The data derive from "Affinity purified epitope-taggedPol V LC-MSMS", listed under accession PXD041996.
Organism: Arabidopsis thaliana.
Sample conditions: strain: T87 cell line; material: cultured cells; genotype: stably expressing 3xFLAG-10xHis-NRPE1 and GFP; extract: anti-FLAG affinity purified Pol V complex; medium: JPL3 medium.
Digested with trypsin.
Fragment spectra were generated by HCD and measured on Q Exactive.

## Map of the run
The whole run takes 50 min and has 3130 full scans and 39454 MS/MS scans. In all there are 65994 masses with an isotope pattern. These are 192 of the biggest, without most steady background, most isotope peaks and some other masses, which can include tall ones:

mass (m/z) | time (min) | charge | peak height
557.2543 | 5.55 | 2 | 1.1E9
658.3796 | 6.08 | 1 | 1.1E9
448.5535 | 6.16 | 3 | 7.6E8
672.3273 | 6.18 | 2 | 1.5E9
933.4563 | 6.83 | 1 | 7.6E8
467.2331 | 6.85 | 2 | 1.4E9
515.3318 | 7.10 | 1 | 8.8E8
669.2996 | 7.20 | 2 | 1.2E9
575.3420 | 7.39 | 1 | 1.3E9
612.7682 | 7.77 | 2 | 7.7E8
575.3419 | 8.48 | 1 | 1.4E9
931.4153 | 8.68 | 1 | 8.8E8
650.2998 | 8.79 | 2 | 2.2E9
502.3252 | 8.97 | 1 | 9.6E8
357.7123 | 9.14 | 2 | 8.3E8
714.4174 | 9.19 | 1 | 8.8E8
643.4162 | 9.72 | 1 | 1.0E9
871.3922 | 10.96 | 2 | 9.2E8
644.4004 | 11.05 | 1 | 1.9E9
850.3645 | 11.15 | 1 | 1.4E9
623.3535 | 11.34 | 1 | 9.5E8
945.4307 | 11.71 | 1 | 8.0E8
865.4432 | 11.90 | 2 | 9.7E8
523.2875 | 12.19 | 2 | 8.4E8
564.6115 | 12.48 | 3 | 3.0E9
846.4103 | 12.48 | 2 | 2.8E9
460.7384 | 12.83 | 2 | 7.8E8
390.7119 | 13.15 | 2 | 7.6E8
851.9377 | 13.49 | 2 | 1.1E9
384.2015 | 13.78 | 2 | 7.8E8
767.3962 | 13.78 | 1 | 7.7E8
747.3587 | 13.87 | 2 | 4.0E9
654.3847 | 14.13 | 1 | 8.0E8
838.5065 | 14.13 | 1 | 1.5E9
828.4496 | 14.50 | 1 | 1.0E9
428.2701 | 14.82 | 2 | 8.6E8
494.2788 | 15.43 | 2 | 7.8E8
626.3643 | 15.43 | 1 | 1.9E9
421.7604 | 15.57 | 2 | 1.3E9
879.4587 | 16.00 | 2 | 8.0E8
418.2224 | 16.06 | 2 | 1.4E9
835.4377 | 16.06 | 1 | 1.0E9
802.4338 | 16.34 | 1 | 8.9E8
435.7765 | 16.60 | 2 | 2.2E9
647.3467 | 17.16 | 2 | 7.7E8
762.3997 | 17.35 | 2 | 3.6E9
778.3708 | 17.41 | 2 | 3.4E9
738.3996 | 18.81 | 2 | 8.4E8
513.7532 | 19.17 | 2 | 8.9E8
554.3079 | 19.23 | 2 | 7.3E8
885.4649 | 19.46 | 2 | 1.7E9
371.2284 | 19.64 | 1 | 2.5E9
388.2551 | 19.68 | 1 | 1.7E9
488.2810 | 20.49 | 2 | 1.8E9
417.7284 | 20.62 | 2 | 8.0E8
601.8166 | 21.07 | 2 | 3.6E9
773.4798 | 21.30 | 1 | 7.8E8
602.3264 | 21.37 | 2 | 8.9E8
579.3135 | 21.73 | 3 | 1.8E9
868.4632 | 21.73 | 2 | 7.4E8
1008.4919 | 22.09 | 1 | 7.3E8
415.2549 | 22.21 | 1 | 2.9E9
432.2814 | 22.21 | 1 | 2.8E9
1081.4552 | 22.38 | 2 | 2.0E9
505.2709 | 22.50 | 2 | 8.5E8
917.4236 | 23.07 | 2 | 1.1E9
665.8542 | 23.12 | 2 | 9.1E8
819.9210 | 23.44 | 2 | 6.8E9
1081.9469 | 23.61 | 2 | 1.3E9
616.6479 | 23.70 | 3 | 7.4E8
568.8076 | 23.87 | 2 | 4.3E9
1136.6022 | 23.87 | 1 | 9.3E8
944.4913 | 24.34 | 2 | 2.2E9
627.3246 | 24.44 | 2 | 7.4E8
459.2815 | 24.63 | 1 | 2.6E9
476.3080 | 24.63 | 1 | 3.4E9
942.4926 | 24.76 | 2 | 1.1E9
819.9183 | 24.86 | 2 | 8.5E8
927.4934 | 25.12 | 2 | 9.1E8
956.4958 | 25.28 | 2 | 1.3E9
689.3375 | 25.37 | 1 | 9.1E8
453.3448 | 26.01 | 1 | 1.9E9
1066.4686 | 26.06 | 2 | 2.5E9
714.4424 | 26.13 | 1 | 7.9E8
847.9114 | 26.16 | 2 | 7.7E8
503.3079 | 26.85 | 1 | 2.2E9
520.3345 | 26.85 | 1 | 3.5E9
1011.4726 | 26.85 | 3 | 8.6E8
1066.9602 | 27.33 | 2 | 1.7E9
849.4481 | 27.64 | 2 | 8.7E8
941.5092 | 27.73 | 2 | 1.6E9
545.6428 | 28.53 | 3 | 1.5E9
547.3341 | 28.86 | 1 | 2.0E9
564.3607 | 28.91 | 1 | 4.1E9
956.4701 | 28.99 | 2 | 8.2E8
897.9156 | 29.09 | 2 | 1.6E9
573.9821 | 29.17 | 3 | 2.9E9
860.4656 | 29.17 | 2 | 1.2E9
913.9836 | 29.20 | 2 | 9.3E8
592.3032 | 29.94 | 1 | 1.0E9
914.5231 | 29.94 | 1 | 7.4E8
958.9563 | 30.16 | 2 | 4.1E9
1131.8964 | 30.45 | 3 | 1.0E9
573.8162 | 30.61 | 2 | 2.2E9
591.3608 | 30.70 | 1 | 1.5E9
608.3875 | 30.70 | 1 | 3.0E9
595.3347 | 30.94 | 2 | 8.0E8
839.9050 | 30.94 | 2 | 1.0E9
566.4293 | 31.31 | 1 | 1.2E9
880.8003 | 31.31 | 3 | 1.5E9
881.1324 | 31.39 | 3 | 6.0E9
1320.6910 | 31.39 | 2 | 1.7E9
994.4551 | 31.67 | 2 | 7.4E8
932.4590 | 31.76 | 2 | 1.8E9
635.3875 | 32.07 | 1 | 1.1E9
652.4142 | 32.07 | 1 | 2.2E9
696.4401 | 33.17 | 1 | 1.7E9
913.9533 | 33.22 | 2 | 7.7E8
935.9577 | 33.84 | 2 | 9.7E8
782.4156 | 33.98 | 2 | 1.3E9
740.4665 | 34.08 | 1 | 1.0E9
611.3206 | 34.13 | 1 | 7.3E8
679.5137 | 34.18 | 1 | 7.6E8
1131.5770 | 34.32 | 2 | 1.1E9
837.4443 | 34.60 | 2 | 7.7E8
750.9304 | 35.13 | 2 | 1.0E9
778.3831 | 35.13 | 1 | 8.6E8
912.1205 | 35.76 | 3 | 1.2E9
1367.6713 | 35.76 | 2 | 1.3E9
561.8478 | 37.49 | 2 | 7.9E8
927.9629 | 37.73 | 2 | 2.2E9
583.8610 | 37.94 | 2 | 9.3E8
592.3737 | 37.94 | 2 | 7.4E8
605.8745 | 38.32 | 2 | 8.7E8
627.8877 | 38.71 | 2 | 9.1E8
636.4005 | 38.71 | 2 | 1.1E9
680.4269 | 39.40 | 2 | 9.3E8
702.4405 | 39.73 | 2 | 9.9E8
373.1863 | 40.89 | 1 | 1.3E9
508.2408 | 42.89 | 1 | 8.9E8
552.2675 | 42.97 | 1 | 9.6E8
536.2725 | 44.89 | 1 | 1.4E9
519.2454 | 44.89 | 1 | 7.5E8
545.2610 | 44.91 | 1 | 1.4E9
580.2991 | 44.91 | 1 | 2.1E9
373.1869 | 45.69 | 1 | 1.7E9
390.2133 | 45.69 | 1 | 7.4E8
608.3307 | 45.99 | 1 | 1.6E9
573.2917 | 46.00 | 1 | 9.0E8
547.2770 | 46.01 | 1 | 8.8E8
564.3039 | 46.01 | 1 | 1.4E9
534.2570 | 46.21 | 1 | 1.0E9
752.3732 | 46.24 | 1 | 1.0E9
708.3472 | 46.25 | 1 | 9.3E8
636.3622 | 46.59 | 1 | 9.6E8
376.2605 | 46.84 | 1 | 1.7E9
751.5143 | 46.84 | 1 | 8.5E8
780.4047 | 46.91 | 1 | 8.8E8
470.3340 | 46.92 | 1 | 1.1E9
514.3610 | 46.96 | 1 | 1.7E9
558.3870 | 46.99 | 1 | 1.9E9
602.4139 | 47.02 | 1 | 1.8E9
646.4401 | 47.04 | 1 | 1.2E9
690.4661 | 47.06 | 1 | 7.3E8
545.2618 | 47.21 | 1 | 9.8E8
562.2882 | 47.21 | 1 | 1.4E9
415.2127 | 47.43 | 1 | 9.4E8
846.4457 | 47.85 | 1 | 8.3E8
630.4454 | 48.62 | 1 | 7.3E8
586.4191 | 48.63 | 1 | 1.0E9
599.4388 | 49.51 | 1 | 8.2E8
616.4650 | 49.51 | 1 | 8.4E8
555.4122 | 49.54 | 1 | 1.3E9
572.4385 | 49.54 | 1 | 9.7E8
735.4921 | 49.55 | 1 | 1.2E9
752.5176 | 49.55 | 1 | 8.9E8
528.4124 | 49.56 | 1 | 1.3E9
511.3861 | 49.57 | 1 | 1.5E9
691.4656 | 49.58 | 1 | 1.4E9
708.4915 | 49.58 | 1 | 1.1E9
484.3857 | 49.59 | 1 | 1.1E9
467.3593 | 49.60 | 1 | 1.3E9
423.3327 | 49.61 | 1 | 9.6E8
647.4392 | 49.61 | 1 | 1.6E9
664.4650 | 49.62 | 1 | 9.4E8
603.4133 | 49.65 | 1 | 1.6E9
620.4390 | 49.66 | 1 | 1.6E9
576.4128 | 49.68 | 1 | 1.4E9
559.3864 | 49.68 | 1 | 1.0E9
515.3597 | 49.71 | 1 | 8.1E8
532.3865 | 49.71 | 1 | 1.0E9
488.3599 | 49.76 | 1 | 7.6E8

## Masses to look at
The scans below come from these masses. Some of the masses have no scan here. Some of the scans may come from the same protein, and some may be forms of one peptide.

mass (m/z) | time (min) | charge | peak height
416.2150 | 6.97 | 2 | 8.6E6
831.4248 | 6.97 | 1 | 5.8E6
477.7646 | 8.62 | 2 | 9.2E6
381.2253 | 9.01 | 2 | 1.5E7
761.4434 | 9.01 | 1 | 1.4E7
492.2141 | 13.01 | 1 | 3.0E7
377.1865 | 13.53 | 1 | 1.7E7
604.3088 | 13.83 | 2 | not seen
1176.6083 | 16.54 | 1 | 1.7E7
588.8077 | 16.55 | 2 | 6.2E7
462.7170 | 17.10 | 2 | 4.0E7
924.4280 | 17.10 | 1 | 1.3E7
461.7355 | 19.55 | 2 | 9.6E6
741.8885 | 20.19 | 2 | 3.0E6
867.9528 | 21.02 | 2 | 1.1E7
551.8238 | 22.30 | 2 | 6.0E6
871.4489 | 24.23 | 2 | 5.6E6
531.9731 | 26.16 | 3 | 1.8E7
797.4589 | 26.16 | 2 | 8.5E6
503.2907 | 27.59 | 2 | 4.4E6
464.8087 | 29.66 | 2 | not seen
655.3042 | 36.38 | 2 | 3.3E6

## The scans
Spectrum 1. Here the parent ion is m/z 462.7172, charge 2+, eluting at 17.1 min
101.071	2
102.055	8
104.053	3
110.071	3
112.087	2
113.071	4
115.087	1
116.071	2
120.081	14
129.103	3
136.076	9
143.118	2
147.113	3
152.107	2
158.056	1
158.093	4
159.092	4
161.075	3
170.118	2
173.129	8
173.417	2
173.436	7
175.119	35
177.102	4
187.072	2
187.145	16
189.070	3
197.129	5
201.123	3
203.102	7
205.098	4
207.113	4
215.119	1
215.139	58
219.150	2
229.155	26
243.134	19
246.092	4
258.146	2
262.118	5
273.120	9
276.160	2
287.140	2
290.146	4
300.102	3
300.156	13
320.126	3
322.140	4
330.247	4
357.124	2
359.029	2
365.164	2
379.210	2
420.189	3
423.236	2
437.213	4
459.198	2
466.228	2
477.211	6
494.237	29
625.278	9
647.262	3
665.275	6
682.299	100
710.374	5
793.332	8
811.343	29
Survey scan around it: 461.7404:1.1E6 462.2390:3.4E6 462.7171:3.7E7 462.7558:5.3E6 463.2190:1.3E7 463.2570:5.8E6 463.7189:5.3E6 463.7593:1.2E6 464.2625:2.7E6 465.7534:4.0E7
Interpreted peaks: [(175.119, "y1 +R"), (290.146, "y2 +D"), (437.213, "y3 +F"), (494.237, "y4 +G"), (625.278, "y5 +M"), (682.299, "y6 +G"), (811.343, "y7 +E"), (243.134, "b2 +LE"), (300.156, "b3 +G"), (158.093, "y1-17"), (273.120, "y2-17"), (420.189, "y3-17"), (477.211, "y4-17"), (665.275, "y6-17"), (793.332, "y7-18"), (215.139, "a2"), (161.075, "internal GM-28"), (177.102, "internal GF-28"), (187.072, "internal EG"), (189.070, "internal GM"), (205.098, "internal GF"), (246.092, "internal GMG"), (320.126, "internal GFD"), (102.055, "imm E"), (104.053, "imm M"), (112.087, "imm R-17"), (120.081, "imm F")]
Candidate sequences:
1) LEGMGFDR (confident)
Source protein: Ubiquitin receptor RAD23d (RAD23D, Q84L30)

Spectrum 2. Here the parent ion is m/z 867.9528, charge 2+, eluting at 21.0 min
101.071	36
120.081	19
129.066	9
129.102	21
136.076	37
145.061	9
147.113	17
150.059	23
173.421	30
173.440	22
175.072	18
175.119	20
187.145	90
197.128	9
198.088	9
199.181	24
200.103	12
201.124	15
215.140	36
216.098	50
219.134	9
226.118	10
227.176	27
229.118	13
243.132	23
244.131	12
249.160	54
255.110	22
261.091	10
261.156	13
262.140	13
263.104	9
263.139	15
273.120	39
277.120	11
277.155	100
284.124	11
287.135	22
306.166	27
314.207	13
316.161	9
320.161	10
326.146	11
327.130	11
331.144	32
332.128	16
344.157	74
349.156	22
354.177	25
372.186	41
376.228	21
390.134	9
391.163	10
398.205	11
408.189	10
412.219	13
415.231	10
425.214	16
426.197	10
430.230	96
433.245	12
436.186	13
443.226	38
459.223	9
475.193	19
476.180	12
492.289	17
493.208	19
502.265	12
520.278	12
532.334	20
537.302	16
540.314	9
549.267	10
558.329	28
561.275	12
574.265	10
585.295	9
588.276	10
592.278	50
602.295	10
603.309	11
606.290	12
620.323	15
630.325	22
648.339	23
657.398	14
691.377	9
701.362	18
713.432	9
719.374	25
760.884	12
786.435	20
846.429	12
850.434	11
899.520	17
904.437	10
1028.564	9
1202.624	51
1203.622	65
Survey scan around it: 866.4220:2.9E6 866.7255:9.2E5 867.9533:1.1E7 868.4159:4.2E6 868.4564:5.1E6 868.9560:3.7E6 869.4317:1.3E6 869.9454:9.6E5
Interpreted peaks: [(147.113, "y1 +K"), (262.140, "y2 +D"), (430.230, "y4 +PA"), (558.329, "y5 +K"), (657.398, "y6 +V"), (786.435, "y7 +E"), (899.520, "y8 +I"), (1028.564, "y9 +E"), (760.884, "y14^2+"), (215.140, "b2 +TL"), (129.102, "y1-18"), (244.131, "y2-18"), (412.219, "y4-18"), (540.314, "y5-18"), (197.128, "b2-18"), (187.145, "a2"), (120.081, "imm F")]
Candidate sequences:
1) TLSGSNFEIEVKPADK (confident)
Source protein: Ubiquitin receptor RAD23d (RAD23D, Q84L30)

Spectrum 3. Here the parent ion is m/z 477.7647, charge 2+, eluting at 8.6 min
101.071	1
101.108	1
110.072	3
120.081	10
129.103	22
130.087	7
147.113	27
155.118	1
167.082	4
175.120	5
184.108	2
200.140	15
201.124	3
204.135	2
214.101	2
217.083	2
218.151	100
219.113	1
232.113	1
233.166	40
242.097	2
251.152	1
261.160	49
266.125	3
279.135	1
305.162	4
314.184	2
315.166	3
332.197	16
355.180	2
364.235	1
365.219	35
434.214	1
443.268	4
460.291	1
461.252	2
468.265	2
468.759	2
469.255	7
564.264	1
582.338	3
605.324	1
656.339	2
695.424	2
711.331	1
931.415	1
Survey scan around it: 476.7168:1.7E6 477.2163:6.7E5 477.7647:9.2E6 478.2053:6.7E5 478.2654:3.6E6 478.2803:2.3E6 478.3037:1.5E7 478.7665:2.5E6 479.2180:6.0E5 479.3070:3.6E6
Interpreted peaks: [(147.113, "y1 +K"), (204.135, "y2 +G"), (332.197, "y3 +Q"), (469.255, "y4 +H"), (582.338, "y5 +I"), (695.424, "y6 +L"), (129.103, "y1-18"), (130.087, "y1-17"), (314.184, "y3-18"), (315.166, "y3-17"), (242.097, "b2-18"), (355.180, "b3-18"), (468.265, "b4-18"), (605.324, "b5-18"), (101.071, "a1"), (232.113, "a2"), (468.759, "precursor-18^2+"), (364.235, "internal LIH"), (101.108, "imm K"), (110.072, "imm H")]
Candidate sequences:
1) QMLIHQGK (confident)
Source protein: Ubiquitin receptor RAD23d (RAD23D, Q84L30) (or a close relative)

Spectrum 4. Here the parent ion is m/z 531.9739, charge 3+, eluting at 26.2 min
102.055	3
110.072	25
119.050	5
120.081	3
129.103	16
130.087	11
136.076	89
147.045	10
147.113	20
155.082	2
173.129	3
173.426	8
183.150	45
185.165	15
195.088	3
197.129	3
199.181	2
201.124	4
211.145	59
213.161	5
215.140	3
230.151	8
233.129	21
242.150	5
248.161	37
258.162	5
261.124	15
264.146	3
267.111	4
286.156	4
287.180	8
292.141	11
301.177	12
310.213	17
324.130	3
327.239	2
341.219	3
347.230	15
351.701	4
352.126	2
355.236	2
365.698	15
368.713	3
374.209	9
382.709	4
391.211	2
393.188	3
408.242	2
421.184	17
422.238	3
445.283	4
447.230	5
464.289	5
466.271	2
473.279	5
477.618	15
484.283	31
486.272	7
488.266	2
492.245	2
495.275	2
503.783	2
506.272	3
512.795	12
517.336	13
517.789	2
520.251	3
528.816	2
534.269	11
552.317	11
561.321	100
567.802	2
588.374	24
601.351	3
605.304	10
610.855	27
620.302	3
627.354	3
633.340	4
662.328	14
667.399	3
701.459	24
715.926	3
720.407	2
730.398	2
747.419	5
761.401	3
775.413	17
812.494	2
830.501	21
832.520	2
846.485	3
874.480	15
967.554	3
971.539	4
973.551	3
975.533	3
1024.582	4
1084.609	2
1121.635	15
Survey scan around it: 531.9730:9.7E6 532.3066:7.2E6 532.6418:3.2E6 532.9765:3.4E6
Interpreted peaks: [(147.113, "y1 +K"), (248.161, "y2 +T"), (347.230, "y3 +V"), (517.336, "y5 +GI"), (588.374, "y6 +A"), (701.459, "y7 +I"), (830.501, "y8 +E"), (967.554, "y9 +H"), (484.283, "y9^2+"), (1024.582, "y10 +G"), (512.795, "y10^2+"), (1121.635, "y11 +P"), (561.321, "y11^2+"), (610.855, "y12^2+ +V"), (667.399, "y13^2+ +L"), (715.926, "y14^2+ +P"), (477.618, "y14^3+"), (261.124, "b2 +YP"), (374.209, "b3 +L"), (473.279, "b4 +V"), (627.354, "b6 +PG"), (382.709, "b7^2+ +H"), (447.230, "b8^2+ +E"), (567.802, "b11^2+ +IAG"), (129.103, "y1-18"), (130.087, "y1-17"), (230.151, "y2-18"), (812.494, "y8-18"), (552.317, "b5-18"), (233.129, "a2"), (445.283, "a4"), (155.082, "internal PG"), (173.129, "internal VT-28"), (183.150, "internal PL-28"), (185.165, "internal LV-28"), (195.088, "internal GH"), (197.129, "internal VP"), (201.124, "internal VT"), (211.145, "internal PL"), (213.161, "internal LV"), (242.150, "internal IAG"), (267.111, "internal HE"), (292.141, "internal PGH"), (310.213, "internal PLV"), (324.130, "internal GHE"), (341.219, "internal AGIV"), (355.236, "internal IAGI"), (391.211, "internal VPGH"), (421.184, "internal PGHE"), (464.289, "internal PLVPG"), (534.269, "internal PGHEI"), (601.351, "internal PLVPGH"), (605.304, "internal PGHEIA"), (102.055, "imm E"), (110.072, "imm H"), (136.076, "imm Y")]
Candidate sequences:
1) YPLVPGHEIAGIVTK (confident)
Source protein: Probable cinnamyl alcohol dehydrogenase 1 (CAD1, Q9CAI3)

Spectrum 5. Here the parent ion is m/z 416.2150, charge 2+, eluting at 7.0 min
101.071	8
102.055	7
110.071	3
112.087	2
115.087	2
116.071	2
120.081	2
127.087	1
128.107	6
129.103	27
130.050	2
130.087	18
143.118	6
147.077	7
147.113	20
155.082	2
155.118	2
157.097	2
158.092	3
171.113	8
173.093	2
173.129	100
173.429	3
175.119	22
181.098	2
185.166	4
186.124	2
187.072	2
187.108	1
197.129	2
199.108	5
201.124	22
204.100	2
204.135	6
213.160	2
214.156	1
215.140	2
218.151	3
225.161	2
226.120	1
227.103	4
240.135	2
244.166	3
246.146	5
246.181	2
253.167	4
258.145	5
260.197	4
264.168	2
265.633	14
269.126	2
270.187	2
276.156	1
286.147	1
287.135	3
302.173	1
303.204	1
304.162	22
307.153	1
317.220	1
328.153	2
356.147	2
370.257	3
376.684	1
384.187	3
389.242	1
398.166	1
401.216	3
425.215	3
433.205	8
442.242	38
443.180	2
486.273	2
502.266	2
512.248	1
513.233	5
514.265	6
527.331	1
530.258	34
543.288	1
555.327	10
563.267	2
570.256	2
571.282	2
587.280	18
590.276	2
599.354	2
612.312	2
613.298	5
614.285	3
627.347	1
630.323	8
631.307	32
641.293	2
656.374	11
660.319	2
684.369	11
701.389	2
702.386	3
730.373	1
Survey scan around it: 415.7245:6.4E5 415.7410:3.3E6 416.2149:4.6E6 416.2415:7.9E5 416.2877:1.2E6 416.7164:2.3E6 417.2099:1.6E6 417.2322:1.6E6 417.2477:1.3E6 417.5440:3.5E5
Interpreted peaks: [(175.119, "y1 +R"), (304.162, "y2 +E"), (433.205, "y3 +E"), (530.258, "y4 +P"), (265.633, "y4^2+"), (631.307, "y5 +T"), (730.373, "y6 +V"), (201.124, "b2 +TV"), (302.173, "b3 +T"), (158.092, "y1-17"), (287.135, "y2-17"), (512.248, "y4-18"), (513.233, "y4-17"), (613.298, "y5-18"), (614.285, "y5-17"), (307.153, "y5-18^2+"), (173.129, "a2"), (171.113, "internal TP-28"), (181.098, "internal TP-18"), (199.108, "internal TP"), (227.103, "internal PE"), (328.153, "internal TPE"), (356.147, "internal PEE"), (102.055, "imm E"), (112.087, "imm R-17")]
Candidate sequences:
1) TVTPEER (confident)
Source protein: Ubiquitin receptor RAD23d (RAD23D, Q84L30)

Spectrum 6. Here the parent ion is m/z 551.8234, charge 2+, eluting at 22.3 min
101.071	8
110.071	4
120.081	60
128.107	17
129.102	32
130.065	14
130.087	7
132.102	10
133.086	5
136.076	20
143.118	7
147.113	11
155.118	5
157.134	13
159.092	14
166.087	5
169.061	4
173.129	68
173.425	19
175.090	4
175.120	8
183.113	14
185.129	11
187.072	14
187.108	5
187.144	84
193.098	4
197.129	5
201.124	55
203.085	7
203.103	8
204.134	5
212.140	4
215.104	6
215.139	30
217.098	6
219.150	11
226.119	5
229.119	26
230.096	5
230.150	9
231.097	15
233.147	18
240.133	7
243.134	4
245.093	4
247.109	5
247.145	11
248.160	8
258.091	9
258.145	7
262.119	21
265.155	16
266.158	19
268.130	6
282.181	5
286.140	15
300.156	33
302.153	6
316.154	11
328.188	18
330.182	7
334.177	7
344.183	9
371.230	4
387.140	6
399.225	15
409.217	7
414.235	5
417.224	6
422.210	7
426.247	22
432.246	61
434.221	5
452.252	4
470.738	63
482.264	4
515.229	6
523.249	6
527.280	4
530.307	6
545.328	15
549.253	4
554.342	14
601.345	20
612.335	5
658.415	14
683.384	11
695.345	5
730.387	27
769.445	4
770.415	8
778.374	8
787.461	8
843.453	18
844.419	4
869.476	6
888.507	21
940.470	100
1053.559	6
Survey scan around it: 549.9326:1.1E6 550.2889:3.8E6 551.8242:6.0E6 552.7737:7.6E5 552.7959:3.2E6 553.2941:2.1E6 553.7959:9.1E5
Interpreted peaks: [(147.113, "y1 +K"), (248.160, "y2 +T"), (432.246, "y4 +PS"), (545.328, "y5 +L"), (658.415, "y6 +I"), (787.461, "y7 +E"), (888.507, "y8 +T"), (215.139, "b2 +TL"), (129.102, "y1-18"), (130.087, "y1-17"), (230.150, "y2-18"), (414.235, "y4-18"), (769.445, "y7-18"), (197.129, "b2-18"), (187.144, "a2"), (268.130, "internal PST-18"), (286.140, "internal PST"), (344.183, "internal LTE"), (399.225, "internal LPST")]
Candidate sequences:
1) TLTEILPSTK (confident)
Source protein: Mitochondrial outer membrane protein porin 2 (VDAC2, Q9FJX3)

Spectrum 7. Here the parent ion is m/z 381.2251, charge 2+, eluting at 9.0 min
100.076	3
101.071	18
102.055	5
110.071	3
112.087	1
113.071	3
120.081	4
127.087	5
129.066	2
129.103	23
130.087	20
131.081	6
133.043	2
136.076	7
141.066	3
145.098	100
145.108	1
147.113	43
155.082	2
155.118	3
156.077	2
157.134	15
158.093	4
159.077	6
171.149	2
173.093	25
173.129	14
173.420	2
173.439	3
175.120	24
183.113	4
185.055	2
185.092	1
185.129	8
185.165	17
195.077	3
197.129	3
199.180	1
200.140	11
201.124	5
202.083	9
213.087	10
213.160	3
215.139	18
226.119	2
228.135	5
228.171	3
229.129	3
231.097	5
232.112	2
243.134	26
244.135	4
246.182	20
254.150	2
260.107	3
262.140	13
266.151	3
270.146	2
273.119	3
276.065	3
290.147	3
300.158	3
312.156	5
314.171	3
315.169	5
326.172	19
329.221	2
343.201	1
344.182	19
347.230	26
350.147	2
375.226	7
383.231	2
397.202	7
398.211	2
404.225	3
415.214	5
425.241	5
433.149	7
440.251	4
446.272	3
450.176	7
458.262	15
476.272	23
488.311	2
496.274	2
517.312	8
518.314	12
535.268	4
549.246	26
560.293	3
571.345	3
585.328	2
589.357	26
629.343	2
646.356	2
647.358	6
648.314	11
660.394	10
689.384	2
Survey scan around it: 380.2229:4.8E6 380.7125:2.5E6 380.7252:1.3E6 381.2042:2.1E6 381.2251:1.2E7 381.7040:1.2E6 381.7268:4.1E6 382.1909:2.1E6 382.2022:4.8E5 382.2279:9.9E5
Interpreted peaks: [(147.113, "y1 +K"), (246.182, "y2 +V"), (347.230, "y3 +T"), (476.272, "y4 +E"), (589.357, "y5 +I"), (660.394, "y6 +A"), (173.093, "b2 +TA"), (129.103, "y1-18"), (130.087, "y1-17"), (228.171, "y2-18"), (329.221, "y3-18"), (458.262, "y4-18"), (571.345, "y5-18"), (155.082, "b2-18"), (145.098, "a2"), (314.171, "internal AIE"), (326.172, "internal IET-18"), (344.182, "internal IET"), (102.055, "imm E")]
Candidate sequences:
1) TAIETVK (confident)
Source protein: Ubiquitin receptor RAD23d (RAD23D, Q84L30)

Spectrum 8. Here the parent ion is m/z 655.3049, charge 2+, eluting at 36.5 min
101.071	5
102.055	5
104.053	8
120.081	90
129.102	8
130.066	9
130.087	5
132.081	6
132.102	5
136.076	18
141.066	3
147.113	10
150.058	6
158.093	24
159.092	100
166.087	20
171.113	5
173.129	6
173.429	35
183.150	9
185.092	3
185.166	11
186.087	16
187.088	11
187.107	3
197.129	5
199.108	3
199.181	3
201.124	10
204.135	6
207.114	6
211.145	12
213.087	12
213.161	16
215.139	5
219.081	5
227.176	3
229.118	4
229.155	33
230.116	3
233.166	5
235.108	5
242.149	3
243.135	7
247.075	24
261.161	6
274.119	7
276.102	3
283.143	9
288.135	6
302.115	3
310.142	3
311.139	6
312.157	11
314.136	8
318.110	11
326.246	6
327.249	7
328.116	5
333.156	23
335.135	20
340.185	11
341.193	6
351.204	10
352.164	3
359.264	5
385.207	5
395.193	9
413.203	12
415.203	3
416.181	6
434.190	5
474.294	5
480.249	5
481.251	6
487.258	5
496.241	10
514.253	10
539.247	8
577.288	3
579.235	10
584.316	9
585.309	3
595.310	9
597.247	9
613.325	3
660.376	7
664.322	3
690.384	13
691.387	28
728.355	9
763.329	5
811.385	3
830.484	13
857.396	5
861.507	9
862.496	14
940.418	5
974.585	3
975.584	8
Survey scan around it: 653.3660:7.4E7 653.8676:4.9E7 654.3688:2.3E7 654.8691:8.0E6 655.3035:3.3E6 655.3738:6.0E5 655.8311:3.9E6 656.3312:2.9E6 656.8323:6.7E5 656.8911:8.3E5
Interpreted peaks: [(166.087, "y1 +F"), (352.164, "y2 +W"), (199.108, "b2 +TP"), (314.136, "b3 +D"), (413.203, "b4 +V"), (514.253, "b5 +T"), (613.325, "b6 +V"), (728.355, "b7 +D"), (857.396, "b8 +E"), (395.193, "b4-18"), (496.241, "b5-18"), (595.310, "b6-18"), (940.418, "b9-18"), (171.113, "a2"), (385.207, "a4"), (312.157, "internal PDV"), (102.055, "imm E"), (120.081, "imm F"), (159.092, "imm W")]
Candidate sequences:
1) TPDVTVDETWF (probable)
Source protein: At5g19440 (At5g19440, Q29Q34)

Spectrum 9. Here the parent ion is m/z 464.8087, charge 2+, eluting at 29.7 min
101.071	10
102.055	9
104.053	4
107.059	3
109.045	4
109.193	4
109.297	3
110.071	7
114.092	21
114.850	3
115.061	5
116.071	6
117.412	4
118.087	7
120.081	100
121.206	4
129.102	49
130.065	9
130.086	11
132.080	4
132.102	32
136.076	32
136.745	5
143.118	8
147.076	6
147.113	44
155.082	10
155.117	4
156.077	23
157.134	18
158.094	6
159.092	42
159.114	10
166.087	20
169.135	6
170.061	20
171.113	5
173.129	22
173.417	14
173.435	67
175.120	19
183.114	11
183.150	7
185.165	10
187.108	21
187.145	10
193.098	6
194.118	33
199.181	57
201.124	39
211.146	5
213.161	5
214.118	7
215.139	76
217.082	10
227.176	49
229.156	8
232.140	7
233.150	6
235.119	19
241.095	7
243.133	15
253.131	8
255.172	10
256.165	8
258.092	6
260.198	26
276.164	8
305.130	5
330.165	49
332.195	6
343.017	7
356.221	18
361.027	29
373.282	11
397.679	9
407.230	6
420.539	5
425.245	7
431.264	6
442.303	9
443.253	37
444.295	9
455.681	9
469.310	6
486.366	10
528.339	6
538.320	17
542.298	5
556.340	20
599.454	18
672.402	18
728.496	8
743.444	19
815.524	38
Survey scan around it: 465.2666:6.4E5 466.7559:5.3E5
Interpreted peaks: [(147.113, "y1 +K"), (260.198, "y2 +L"), (373.282, "y3 +L"), (486.366, "y4 +L"), (599.454, "y5 +L"), (728.496, "y6 +E"), (815.524, "y7 +S"), (201.124, "b2 +IS"), (330.165, "b3 +E"), (443.253, "b4 +L"), (556.340, "b5 +L"), (129.102, "y1-18"), (130.086, "y1-17"), (183.114, "b2-18"), (425.245, "b4-18"), (538.320, "b5-18"), (173.129, "a2"), (528.339, "a5"), (356.221, "internal ELL"), (102.055, "imm E")]
Candidate sequences:
1) ISELLLLK (confident)
Source protein: Ribosome 60S biogenesis amino-terminal protein (EMB2788, F4JVU5)

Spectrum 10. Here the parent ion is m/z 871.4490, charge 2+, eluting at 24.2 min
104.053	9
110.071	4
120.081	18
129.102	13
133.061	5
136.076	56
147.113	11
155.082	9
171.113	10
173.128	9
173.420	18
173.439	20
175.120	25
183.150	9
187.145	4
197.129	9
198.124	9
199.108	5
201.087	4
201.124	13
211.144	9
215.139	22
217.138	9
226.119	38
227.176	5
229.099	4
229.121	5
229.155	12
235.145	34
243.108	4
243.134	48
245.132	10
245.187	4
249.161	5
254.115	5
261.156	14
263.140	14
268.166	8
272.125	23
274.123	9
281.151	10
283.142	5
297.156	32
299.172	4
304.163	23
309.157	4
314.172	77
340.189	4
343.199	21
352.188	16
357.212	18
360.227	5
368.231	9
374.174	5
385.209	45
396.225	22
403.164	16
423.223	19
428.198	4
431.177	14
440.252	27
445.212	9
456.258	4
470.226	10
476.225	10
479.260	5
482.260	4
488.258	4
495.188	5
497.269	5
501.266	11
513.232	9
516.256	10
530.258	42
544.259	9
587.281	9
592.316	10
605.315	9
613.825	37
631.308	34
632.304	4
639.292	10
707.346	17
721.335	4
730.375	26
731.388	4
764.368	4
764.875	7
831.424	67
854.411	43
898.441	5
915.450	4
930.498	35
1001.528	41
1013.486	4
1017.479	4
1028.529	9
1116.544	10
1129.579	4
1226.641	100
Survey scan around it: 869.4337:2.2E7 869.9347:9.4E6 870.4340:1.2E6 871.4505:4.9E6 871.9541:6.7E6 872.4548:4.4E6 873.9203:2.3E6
Compared with scan 5, the neutral mass is about 910.47 Da heavier. The peaks in common include scan 5's y1, y2, y4, y5 and y6.
Interpreted peaks: [(175.120, "y1 +R"), (304.163, "y2 +E"), (530.258, "y4 +PE"), (631.308, "y5 +T"), (730.375, "y6 +V"), (831.424, "y7 +T"), (930.498, "y8 +V"), (1001.528, "y9 +A"), (501.266, "y9^2+"), (1129.579, "y10 +Q"), (1226.641, "y11 +P"), (613.825, "y11^2+"), (243.134, "b2 +LE"), (314.172, "b3 +A"), (385.209, "b4 +A"), (513.232, "y4-17"), (605.315, "y11-17^2+"), (215.139, "a2"), (357.212, "a4"), (171.113, "internal AV"), (173.128, "internal VT-28"), (198.124, "internal PQ-28"), (199.108, "internal TP"), (201.087, "internal EA"), (201.124, "internal VT"), (226.119, "internal PQ"), (254.115, "internal EAA-18"), (272.125, "internal EAA"), (274.123, "internal AAM"), (297.156, "internal PQA"), (299.172, "internal QAV"), (396.225, "internal PQAV"), (403.164, "internal EAAM"), (428.198, "internal AMPQ"), (104.053, "imm M")]
Candidate sequences:
1) LEAAMPQAVTVTPEER (confident)
Source protein: Ubiquitin receptor RAD23d (RAD23D, Q84L30)

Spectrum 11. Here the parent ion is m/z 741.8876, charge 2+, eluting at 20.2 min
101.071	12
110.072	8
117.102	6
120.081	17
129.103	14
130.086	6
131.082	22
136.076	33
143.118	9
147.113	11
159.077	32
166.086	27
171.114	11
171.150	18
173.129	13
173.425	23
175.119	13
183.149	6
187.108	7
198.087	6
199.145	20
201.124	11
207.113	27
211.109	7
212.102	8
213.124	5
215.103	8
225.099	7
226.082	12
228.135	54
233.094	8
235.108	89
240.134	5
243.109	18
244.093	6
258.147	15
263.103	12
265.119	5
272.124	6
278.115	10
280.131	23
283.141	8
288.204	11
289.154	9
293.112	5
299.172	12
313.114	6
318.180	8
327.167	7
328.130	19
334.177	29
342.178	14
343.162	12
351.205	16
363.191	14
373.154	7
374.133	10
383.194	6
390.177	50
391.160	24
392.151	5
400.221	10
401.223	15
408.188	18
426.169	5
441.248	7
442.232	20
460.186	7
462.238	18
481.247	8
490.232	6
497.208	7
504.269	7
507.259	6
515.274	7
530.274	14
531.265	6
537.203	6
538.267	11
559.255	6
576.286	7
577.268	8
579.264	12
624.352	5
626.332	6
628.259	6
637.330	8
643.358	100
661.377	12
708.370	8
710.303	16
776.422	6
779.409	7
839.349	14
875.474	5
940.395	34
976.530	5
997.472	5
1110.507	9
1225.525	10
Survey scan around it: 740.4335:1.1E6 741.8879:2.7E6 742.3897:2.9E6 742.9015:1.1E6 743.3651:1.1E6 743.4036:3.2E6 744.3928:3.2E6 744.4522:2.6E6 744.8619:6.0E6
Interpreted peaks: [(147.113, "y1 +K"), (318.180, "y3 +NG"), (481.247, "y4 +Y"), (538.267, "y5 +G"), (637.330, "y6 +V"), (708.370, "y7 +A"), (779.409, "y8 +A"), (997.472, "y10 +SM"), (199.145, "b2 +VV"), (129.103, "y1-18"), (130.086, "y1-17"), (187.108, "y2-17"), (490.232, "y10-18^2+"), (171.150, "a2"), (136.076, "imm Y")]
Candidate sequences:
1) VVVTSSMAAVGYNGK (probable)
Source protein: At5g19440 (At5g19440, Q29Q34)

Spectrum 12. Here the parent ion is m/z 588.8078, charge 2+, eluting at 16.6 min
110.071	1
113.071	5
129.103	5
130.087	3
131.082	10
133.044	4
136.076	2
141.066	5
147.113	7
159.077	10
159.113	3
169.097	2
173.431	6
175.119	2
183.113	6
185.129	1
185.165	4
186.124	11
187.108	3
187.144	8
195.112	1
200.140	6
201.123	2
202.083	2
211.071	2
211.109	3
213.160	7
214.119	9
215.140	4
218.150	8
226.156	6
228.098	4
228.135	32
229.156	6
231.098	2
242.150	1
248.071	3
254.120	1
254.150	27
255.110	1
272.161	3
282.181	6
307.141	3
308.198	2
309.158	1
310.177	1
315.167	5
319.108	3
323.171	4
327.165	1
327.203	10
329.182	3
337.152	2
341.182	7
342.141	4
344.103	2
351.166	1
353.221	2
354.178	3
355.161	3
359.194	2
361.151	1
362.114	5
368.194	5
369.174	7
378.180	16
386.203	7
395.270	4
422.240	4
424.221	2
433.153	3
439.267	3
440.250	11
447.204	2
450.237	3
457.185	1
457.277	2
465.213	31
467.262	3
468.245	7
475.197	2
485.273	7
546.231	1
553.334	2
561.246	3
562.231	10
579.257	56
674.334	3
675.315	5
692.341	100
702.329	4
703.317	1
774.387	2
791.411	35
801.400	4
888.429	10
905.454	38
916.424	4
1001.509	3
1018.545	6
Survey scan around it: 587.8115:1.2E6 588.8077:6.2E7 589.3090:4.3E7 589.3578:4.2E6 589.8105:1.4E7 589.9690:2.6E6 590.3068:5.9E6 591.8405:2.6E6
Interpreted peaks: [(147.113, "y1 +K"), (218.150, "y2 +A"), (378.180, "y3 +C[+57.0215]"), (465.213, "y4 +S"), (579.257, "y5 +N"), (692.341, "y6 +L"), (791.411, "y7 +V"), (905.454, "y8 +N"), (1018.545, "y9 +L"), (159.077, "b2 +GT"), (272.161, "b3 +L"), (386.203, "b4 +N"), (485.273, "b5 +V"), (129.103, "y1-18"), (130.087, "y1-17"), (200.140, "y2-18"), (201.123, "y2-17"), (361.151, "y3-17"), (447.204, "y4-18"), (561.246, "y5-18"), (562.231, "y5-17"), (674.334, "y6-18"), (675.315, "y6-17"), (774.387, "y7-17"), (888.429, "y8-17"), (1001.509, "y9-17"), (141.066, "b2-18"), (254.150, "b3-18"), (368.194, "b4-18"), (369.174, "b4-17"), (467.262, "b5-18"), (468.245, "b5-17"), (131.082, "a2"), (457.277, "a5"), (185.165, "internal VL-28"), (186.124, "internal NV-28"), (187.144, "internal TL-28"), (202.083, "internal NS"), (213.160, "internal VL"), (214.119, "internal NV"), (215.140, "internal TL"), (228.135, "internal LN"), (248.071, "internal SC[+57.0215]"), (315.167, "internal LNS"), (319.108, "internal SC[+57.0215]A"), (327.203, "internal LNV"), (329.182, "internal TLN"), (344.103, "internal NSC[+57.0215]-18"), (362.114, "internal NSC[+57.0215]"), (433.153, "internal NSC[+57.0215]A"), (475.197, "internal LNSC[+57.0215]"), (133.044, "imm C(cam)")]
Candidate sequences:
1) GTLNVLNSC[+57.0215]AK (confident)
Source protein: At5g19440 (At5g19440, Q29Q34)

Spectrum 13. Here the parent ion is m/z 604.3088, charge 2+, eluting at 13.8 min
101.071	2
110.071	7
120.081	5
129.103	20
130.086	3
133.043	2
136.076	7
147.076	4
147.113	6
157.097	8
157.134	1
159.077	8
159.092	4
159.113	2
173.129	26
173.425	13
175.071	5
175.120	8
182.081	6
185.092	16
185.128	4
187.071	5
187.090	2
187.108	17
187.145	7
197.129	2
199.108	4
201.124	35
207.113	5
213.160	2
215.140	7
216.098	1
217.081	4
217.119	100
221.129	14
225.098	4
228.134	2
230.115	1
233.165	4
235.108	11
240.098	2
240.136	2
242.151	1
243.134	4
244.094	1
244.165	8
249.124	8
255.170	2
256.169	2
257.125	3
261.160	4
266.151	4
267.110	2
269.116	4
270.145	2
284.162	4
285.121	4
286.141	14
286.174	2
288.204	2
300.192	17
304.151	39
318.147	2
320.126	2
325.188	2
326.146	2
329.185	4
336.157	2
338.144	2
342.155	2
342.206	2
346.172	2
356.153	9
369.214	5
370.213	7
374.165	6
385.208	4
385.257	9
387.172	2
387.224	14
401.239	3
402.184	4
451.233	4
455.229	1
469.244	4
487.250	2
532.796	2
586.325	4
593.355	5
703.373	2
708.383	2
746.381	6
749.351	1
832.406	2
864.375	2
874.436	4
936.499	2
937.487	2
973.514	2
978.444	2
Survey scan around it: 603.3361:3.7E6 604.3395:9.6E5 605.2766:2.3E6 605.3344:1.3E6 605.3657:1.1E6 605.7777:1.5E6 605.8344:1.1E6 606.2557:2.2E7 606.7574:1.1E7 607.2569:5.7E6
Interpreted peaks: [(175.120, "y1 +R"), (746.381, "y6"), (874.436, "y7 +Q"), (973.514, "y8 +V"), (487.250, "y8^2+"), (235.108, "b2 +AY"), (703.373, "b6"), (832.406, "b7 +E"), (207.113, "a2"), (101.071, "imm Q"), (136.076, "imm Y")]
Candidate sequences:
1) AYVQQLENSR (probable)
Source protein: Transcription factor TGA2 (TGA2, P43273) (or a close relative)

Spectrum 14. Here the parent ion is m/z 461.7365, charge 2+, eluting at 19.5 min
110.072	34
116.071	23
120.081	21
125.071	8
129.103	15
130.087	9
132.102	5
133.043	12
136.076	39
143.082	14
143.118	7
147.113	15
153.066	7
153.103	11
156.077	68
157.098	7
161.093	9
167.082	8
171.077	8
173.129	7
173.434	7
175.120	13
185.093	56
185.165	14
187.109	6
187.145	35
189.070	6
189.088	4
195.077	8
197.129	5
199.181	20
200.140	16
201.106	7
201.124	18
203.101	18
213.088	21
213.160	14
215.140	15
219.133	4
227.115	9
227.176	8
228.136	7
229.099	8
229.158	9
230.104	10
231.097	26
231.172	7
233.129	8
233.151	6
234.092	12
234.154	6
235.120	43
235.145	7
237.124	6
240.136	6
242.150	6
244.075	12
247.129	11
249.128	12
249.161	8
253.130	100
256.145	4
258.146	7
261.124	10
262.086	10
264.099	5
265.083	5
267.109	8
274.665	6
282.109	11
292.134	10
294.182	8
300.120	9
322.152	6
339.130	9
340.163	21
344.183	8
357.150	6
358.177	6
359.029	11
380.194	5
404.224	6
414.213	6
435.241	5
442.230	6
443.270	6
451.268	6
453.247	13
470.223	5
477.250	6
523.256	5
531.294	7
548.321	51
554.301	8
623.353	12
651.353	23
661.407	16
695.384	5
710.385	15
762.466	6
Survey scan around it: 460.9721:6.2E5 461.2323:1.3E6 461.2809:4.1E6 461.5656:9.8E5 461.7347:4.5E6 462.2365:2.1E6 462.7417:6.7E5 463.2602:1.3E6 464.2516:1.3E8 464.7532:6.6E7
Interpreted peaks: [(156.077, "y1 +H"), (253.130, "y2 +P"), (340.163, "y3 +S"), (453.247, "y4 +L"), (623.353, "y6 +GL"), (710.385, "y7 +S"), (404.224, "y8^2+ +P"), (213.088, "b2 +DP"), (300.120, "b3 +S"), (470.223, "b5 +GL"), (235.120, "y2-18"), (322.152, "y3-18"), (435.241, "y4-18"), (548.321, "y5-18"), (274.665, "y5-18^2+"), (195.077, "b2-18"), (282.109, "b3-18"), (339.130, "b4-18"), (185.093, "a2"), (442.230, "a5"), (240.136, "internal SGL-18"), (258.146, "internal SGL"), (110.072, "imm H")]
Candidate sequences:
1) DPSGLLSPH (confident)
Source protein: Probable cinnamyl alcohol dehydrogenase 1 (CAD1, Q9CAI3)

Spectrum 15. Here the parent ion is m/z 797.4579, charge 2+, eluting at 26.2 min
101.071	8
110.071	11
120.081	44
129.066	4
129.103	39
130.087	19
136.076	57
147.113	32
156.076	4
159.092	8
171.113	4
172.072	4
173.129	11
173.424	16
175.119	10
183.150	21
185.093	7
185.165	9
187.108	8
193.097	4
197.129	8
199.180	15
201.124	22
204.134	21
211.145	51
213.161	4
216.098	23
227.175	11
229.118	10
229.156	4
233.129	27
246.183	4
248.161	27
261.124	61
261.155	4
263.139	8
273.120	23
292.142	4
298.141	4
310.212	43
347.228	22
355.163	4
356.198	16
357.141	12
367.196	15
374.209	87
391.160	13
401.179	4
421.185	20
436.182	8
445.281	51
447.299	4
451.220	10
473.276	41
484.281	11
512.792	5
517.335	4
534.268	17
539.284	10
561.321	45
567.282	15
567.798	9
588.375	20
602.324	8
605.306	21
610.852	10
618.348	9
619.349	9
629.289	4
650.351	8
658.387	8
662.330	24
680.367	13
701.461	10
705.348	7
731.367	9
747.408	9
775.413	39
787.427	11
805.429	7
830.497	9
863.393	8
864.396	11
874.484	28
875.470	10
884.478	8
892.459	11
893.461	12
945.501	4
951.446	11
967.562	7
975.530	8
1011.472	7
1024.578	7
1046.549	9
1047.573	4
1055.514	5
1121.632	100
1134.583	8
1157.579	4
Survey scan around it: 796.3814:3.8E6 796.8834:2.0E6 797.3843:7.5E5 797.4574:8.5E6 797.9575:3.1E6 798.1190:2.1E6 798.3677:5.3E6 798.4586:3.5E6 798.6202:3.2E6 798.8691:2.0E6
The same neutral mass as scan 4, in a different charge state and at about the same time. Recurring here: scan 4's y8, y9, y9^2+, y10, y10^2+, y11, y11^2+ and y12^2+.
Interpreted peaks: [(147.113, "y1 +K"), (248.161, "y2 +T"), (347.228, "y3 +V"), (517.335, "y5 +GI"), (588.375, "y6 +A"), (701.461, "y7 +I"), (830.497, "y8 +E"), (967.562, "y9 +H"), (484.281, "y9^2+"), (1024.578, "y10 +G"), (512.792, "y10^2+"), (1121.632, "y11 +P"), (561.321, "y11^2+"), (610.852, "y12^2+ +V"), (261.124, "b2 +YP"), (374.209, "b3 +L"), (473.276, "b4 +V"), (893.461, "b8"), (539.284, "b10^2+ +IA"), (1134.583, "b11 +G"), (567.798, "b11^2+"), (129.103, "y1-18"), (130.087, "y1-17"), (658.387, "y13-18^2+"), (356.198, "b3-18"), (233.129, "a2"), (445.281, "a4"), (101.071, "internal AG-28"), (129.066, "internal AG"), (171.113, "internal GI"), (173.129, "internal VT-28"), (183.150, "internal PL-28"), (185.165, "internal LV-28"), (197.129, "internal VP"), (201.124, "internal VT"), (211.145, "internal PL"), (213.161, "internal LV"), (292.142, "internal PGH"), (310.212, "internal PLV"), (421.185, "internal PGHE"), (534.268, "internal PGHEI"), (605.306, "internal PGHEIA"), (110.071, "imm H"), (136.076, "imm Y")]
Candidate sequences:
1) YPLVPGHEIAGIVTK (confident)
Source protein: Probable cinnamyl alcohol dehydrogenase 1 (CAD1, Q9CAI3)

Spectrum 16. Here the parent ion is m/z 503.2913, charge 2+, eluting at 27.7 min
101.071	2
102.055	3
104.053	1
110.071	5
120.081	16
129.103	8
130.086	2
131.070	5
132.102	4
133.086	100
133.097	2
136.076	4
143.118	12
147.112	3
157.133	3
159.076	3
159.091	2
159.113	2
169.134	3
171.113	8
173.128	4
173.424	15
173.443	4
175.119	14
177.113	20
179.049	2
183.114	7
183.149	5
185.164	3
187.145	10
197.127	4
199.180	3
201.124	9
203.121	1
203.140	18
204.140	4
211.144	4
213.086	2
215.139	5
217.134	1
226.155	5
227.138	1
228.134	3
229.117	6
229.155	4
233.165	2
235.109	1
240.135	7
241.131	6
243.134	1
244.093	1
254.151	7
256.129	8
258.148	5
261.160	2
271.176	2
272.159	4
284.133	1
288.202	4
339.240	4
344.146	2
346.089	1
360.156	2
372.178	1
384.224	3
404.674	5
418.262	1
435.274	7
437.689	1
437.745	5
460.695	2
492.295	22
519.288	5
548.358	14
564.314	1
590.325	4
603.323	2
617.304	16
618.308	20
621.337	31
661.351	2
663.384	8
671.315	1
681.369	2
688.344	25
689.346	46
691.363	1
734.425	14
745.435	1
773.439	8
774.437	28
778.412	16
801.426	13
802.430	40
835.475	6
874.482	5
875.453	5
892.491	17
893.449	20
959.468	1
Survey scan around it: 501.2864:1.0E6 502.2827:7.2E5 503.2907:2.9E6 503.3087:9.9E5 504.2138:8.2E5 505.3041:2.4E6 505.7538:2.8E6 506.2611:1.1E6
Interpreted peaks: [(175.119, "y1 +R"), (288.202, "y2 +I"), (435.274, "y3 +F"), (492.295, "y4 +G"), (621.337, "y5 +E"), (734.425, "y6 +L"), (835.475, "y7 +T"), (892.491, "y8 +G"), (171.113, "b2 +LG"), (272.159, "b3 +T"), (271.176, "y2-17"), (603.323, "y5-18"), (874.482, "y8-18"), (875.453, "y8-17"), (437.745, "y8-18^2+"), (254.151, "b3-18"), (143.118, "a2"), (102.055, "imm E"), (120.081, "imm F")]
Candidate sequences:
1) LGTLEGFIR (confident)
Source protein: Transcription factor TGA2 (TGA2, P43273) (or a close relative)

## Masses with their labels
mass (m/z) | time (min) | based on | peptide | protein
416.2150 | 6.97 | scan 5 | TVTPEER | RAD23D
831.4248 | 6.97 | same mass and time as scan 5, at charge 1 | TVTPEER | RAD23D
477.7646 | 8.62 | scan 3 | QMLIHQGK | RAD23D (or a close relative)
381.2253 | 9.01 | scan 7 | TAIETVK | RAD23D
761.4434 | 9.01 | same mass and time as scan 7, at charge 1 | TAIETVK | RAD23D
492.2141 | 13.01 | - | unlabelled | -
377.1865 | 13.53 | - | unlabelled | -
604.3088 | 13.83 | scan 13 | AYVQQLENSR | TGA2 (or a close relative)
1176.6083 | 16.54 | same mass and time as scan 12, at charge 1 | GTLNVLNSC[+57.0215]AK | At5g19440 (Q29Q34)
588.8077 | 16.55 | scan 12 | GTLNVLNSC[+57.0215]AK | At5g19440 (Q29Q34)
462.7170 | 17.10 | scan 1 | LEGMGFDR | RAD23D
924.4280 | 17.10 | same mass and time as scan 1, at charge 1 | LEGMGFDR | RAD23D
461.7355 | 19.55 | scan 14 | DPSGLLSPH | CAD1
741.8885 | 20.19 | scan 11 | VVVTSSMAAVGYNGK | At5g19440 (Q29Q34)
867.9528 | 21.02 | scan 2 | TLSGSNFEIEVKPADK | RAD23D
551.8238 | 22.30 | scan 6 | TLTEILPSTK | VDAC2
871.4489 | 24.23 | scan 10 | LEAAMPQAVTVTPEER | RAD23D
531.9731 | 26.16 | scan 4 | YPLVPGHEIAGIVTK | CAD1
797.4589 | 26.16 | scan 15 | YPLVPGHEIAGIVTK | CAD1
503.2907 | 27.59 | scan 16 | LGTLEGFIR | TGA2 (or a close relative)
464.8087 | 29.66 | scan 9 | ISELLLLK | Ribosome 60S biogenesis amino-terminal protein (F4JVU5)
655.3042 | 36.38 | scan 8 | TPDVTVDETWF | At5g19440 (Q29Q34)

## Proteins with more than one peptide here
- Scans 1, 2, 3, 5, 7 and 10: 6 peptides of Ubiquitin receptor RAD23d (RAD23D, Q84L30). These scans cover residues 7-22, 28-34, 43-50, 319-334 and 340-347 of its 378 residues. 1 of the peptides could also come from a close relative.
- Scans 4, 14 and 15: 2 peptides of Probable cinnamyl alcohol dehydrogenase 1 (CAD1, Q9CAI3). These scans cover residues 18-26 and 64-78 of its 355 residues.
- Scans 8, 11 and 12: 3 peptides of At5g19440 (At5g19440, Q29Q34). These scans cover residues 108-118, 125-139 and 142-152 of its 326 residues.
- Scans 13 and 16: 2 peptides of Transcription factor TGA2 (TGA2, P43273). These scans cover residues 67-76 and 273-281 of its 330 residues. Each could also come from a close relative.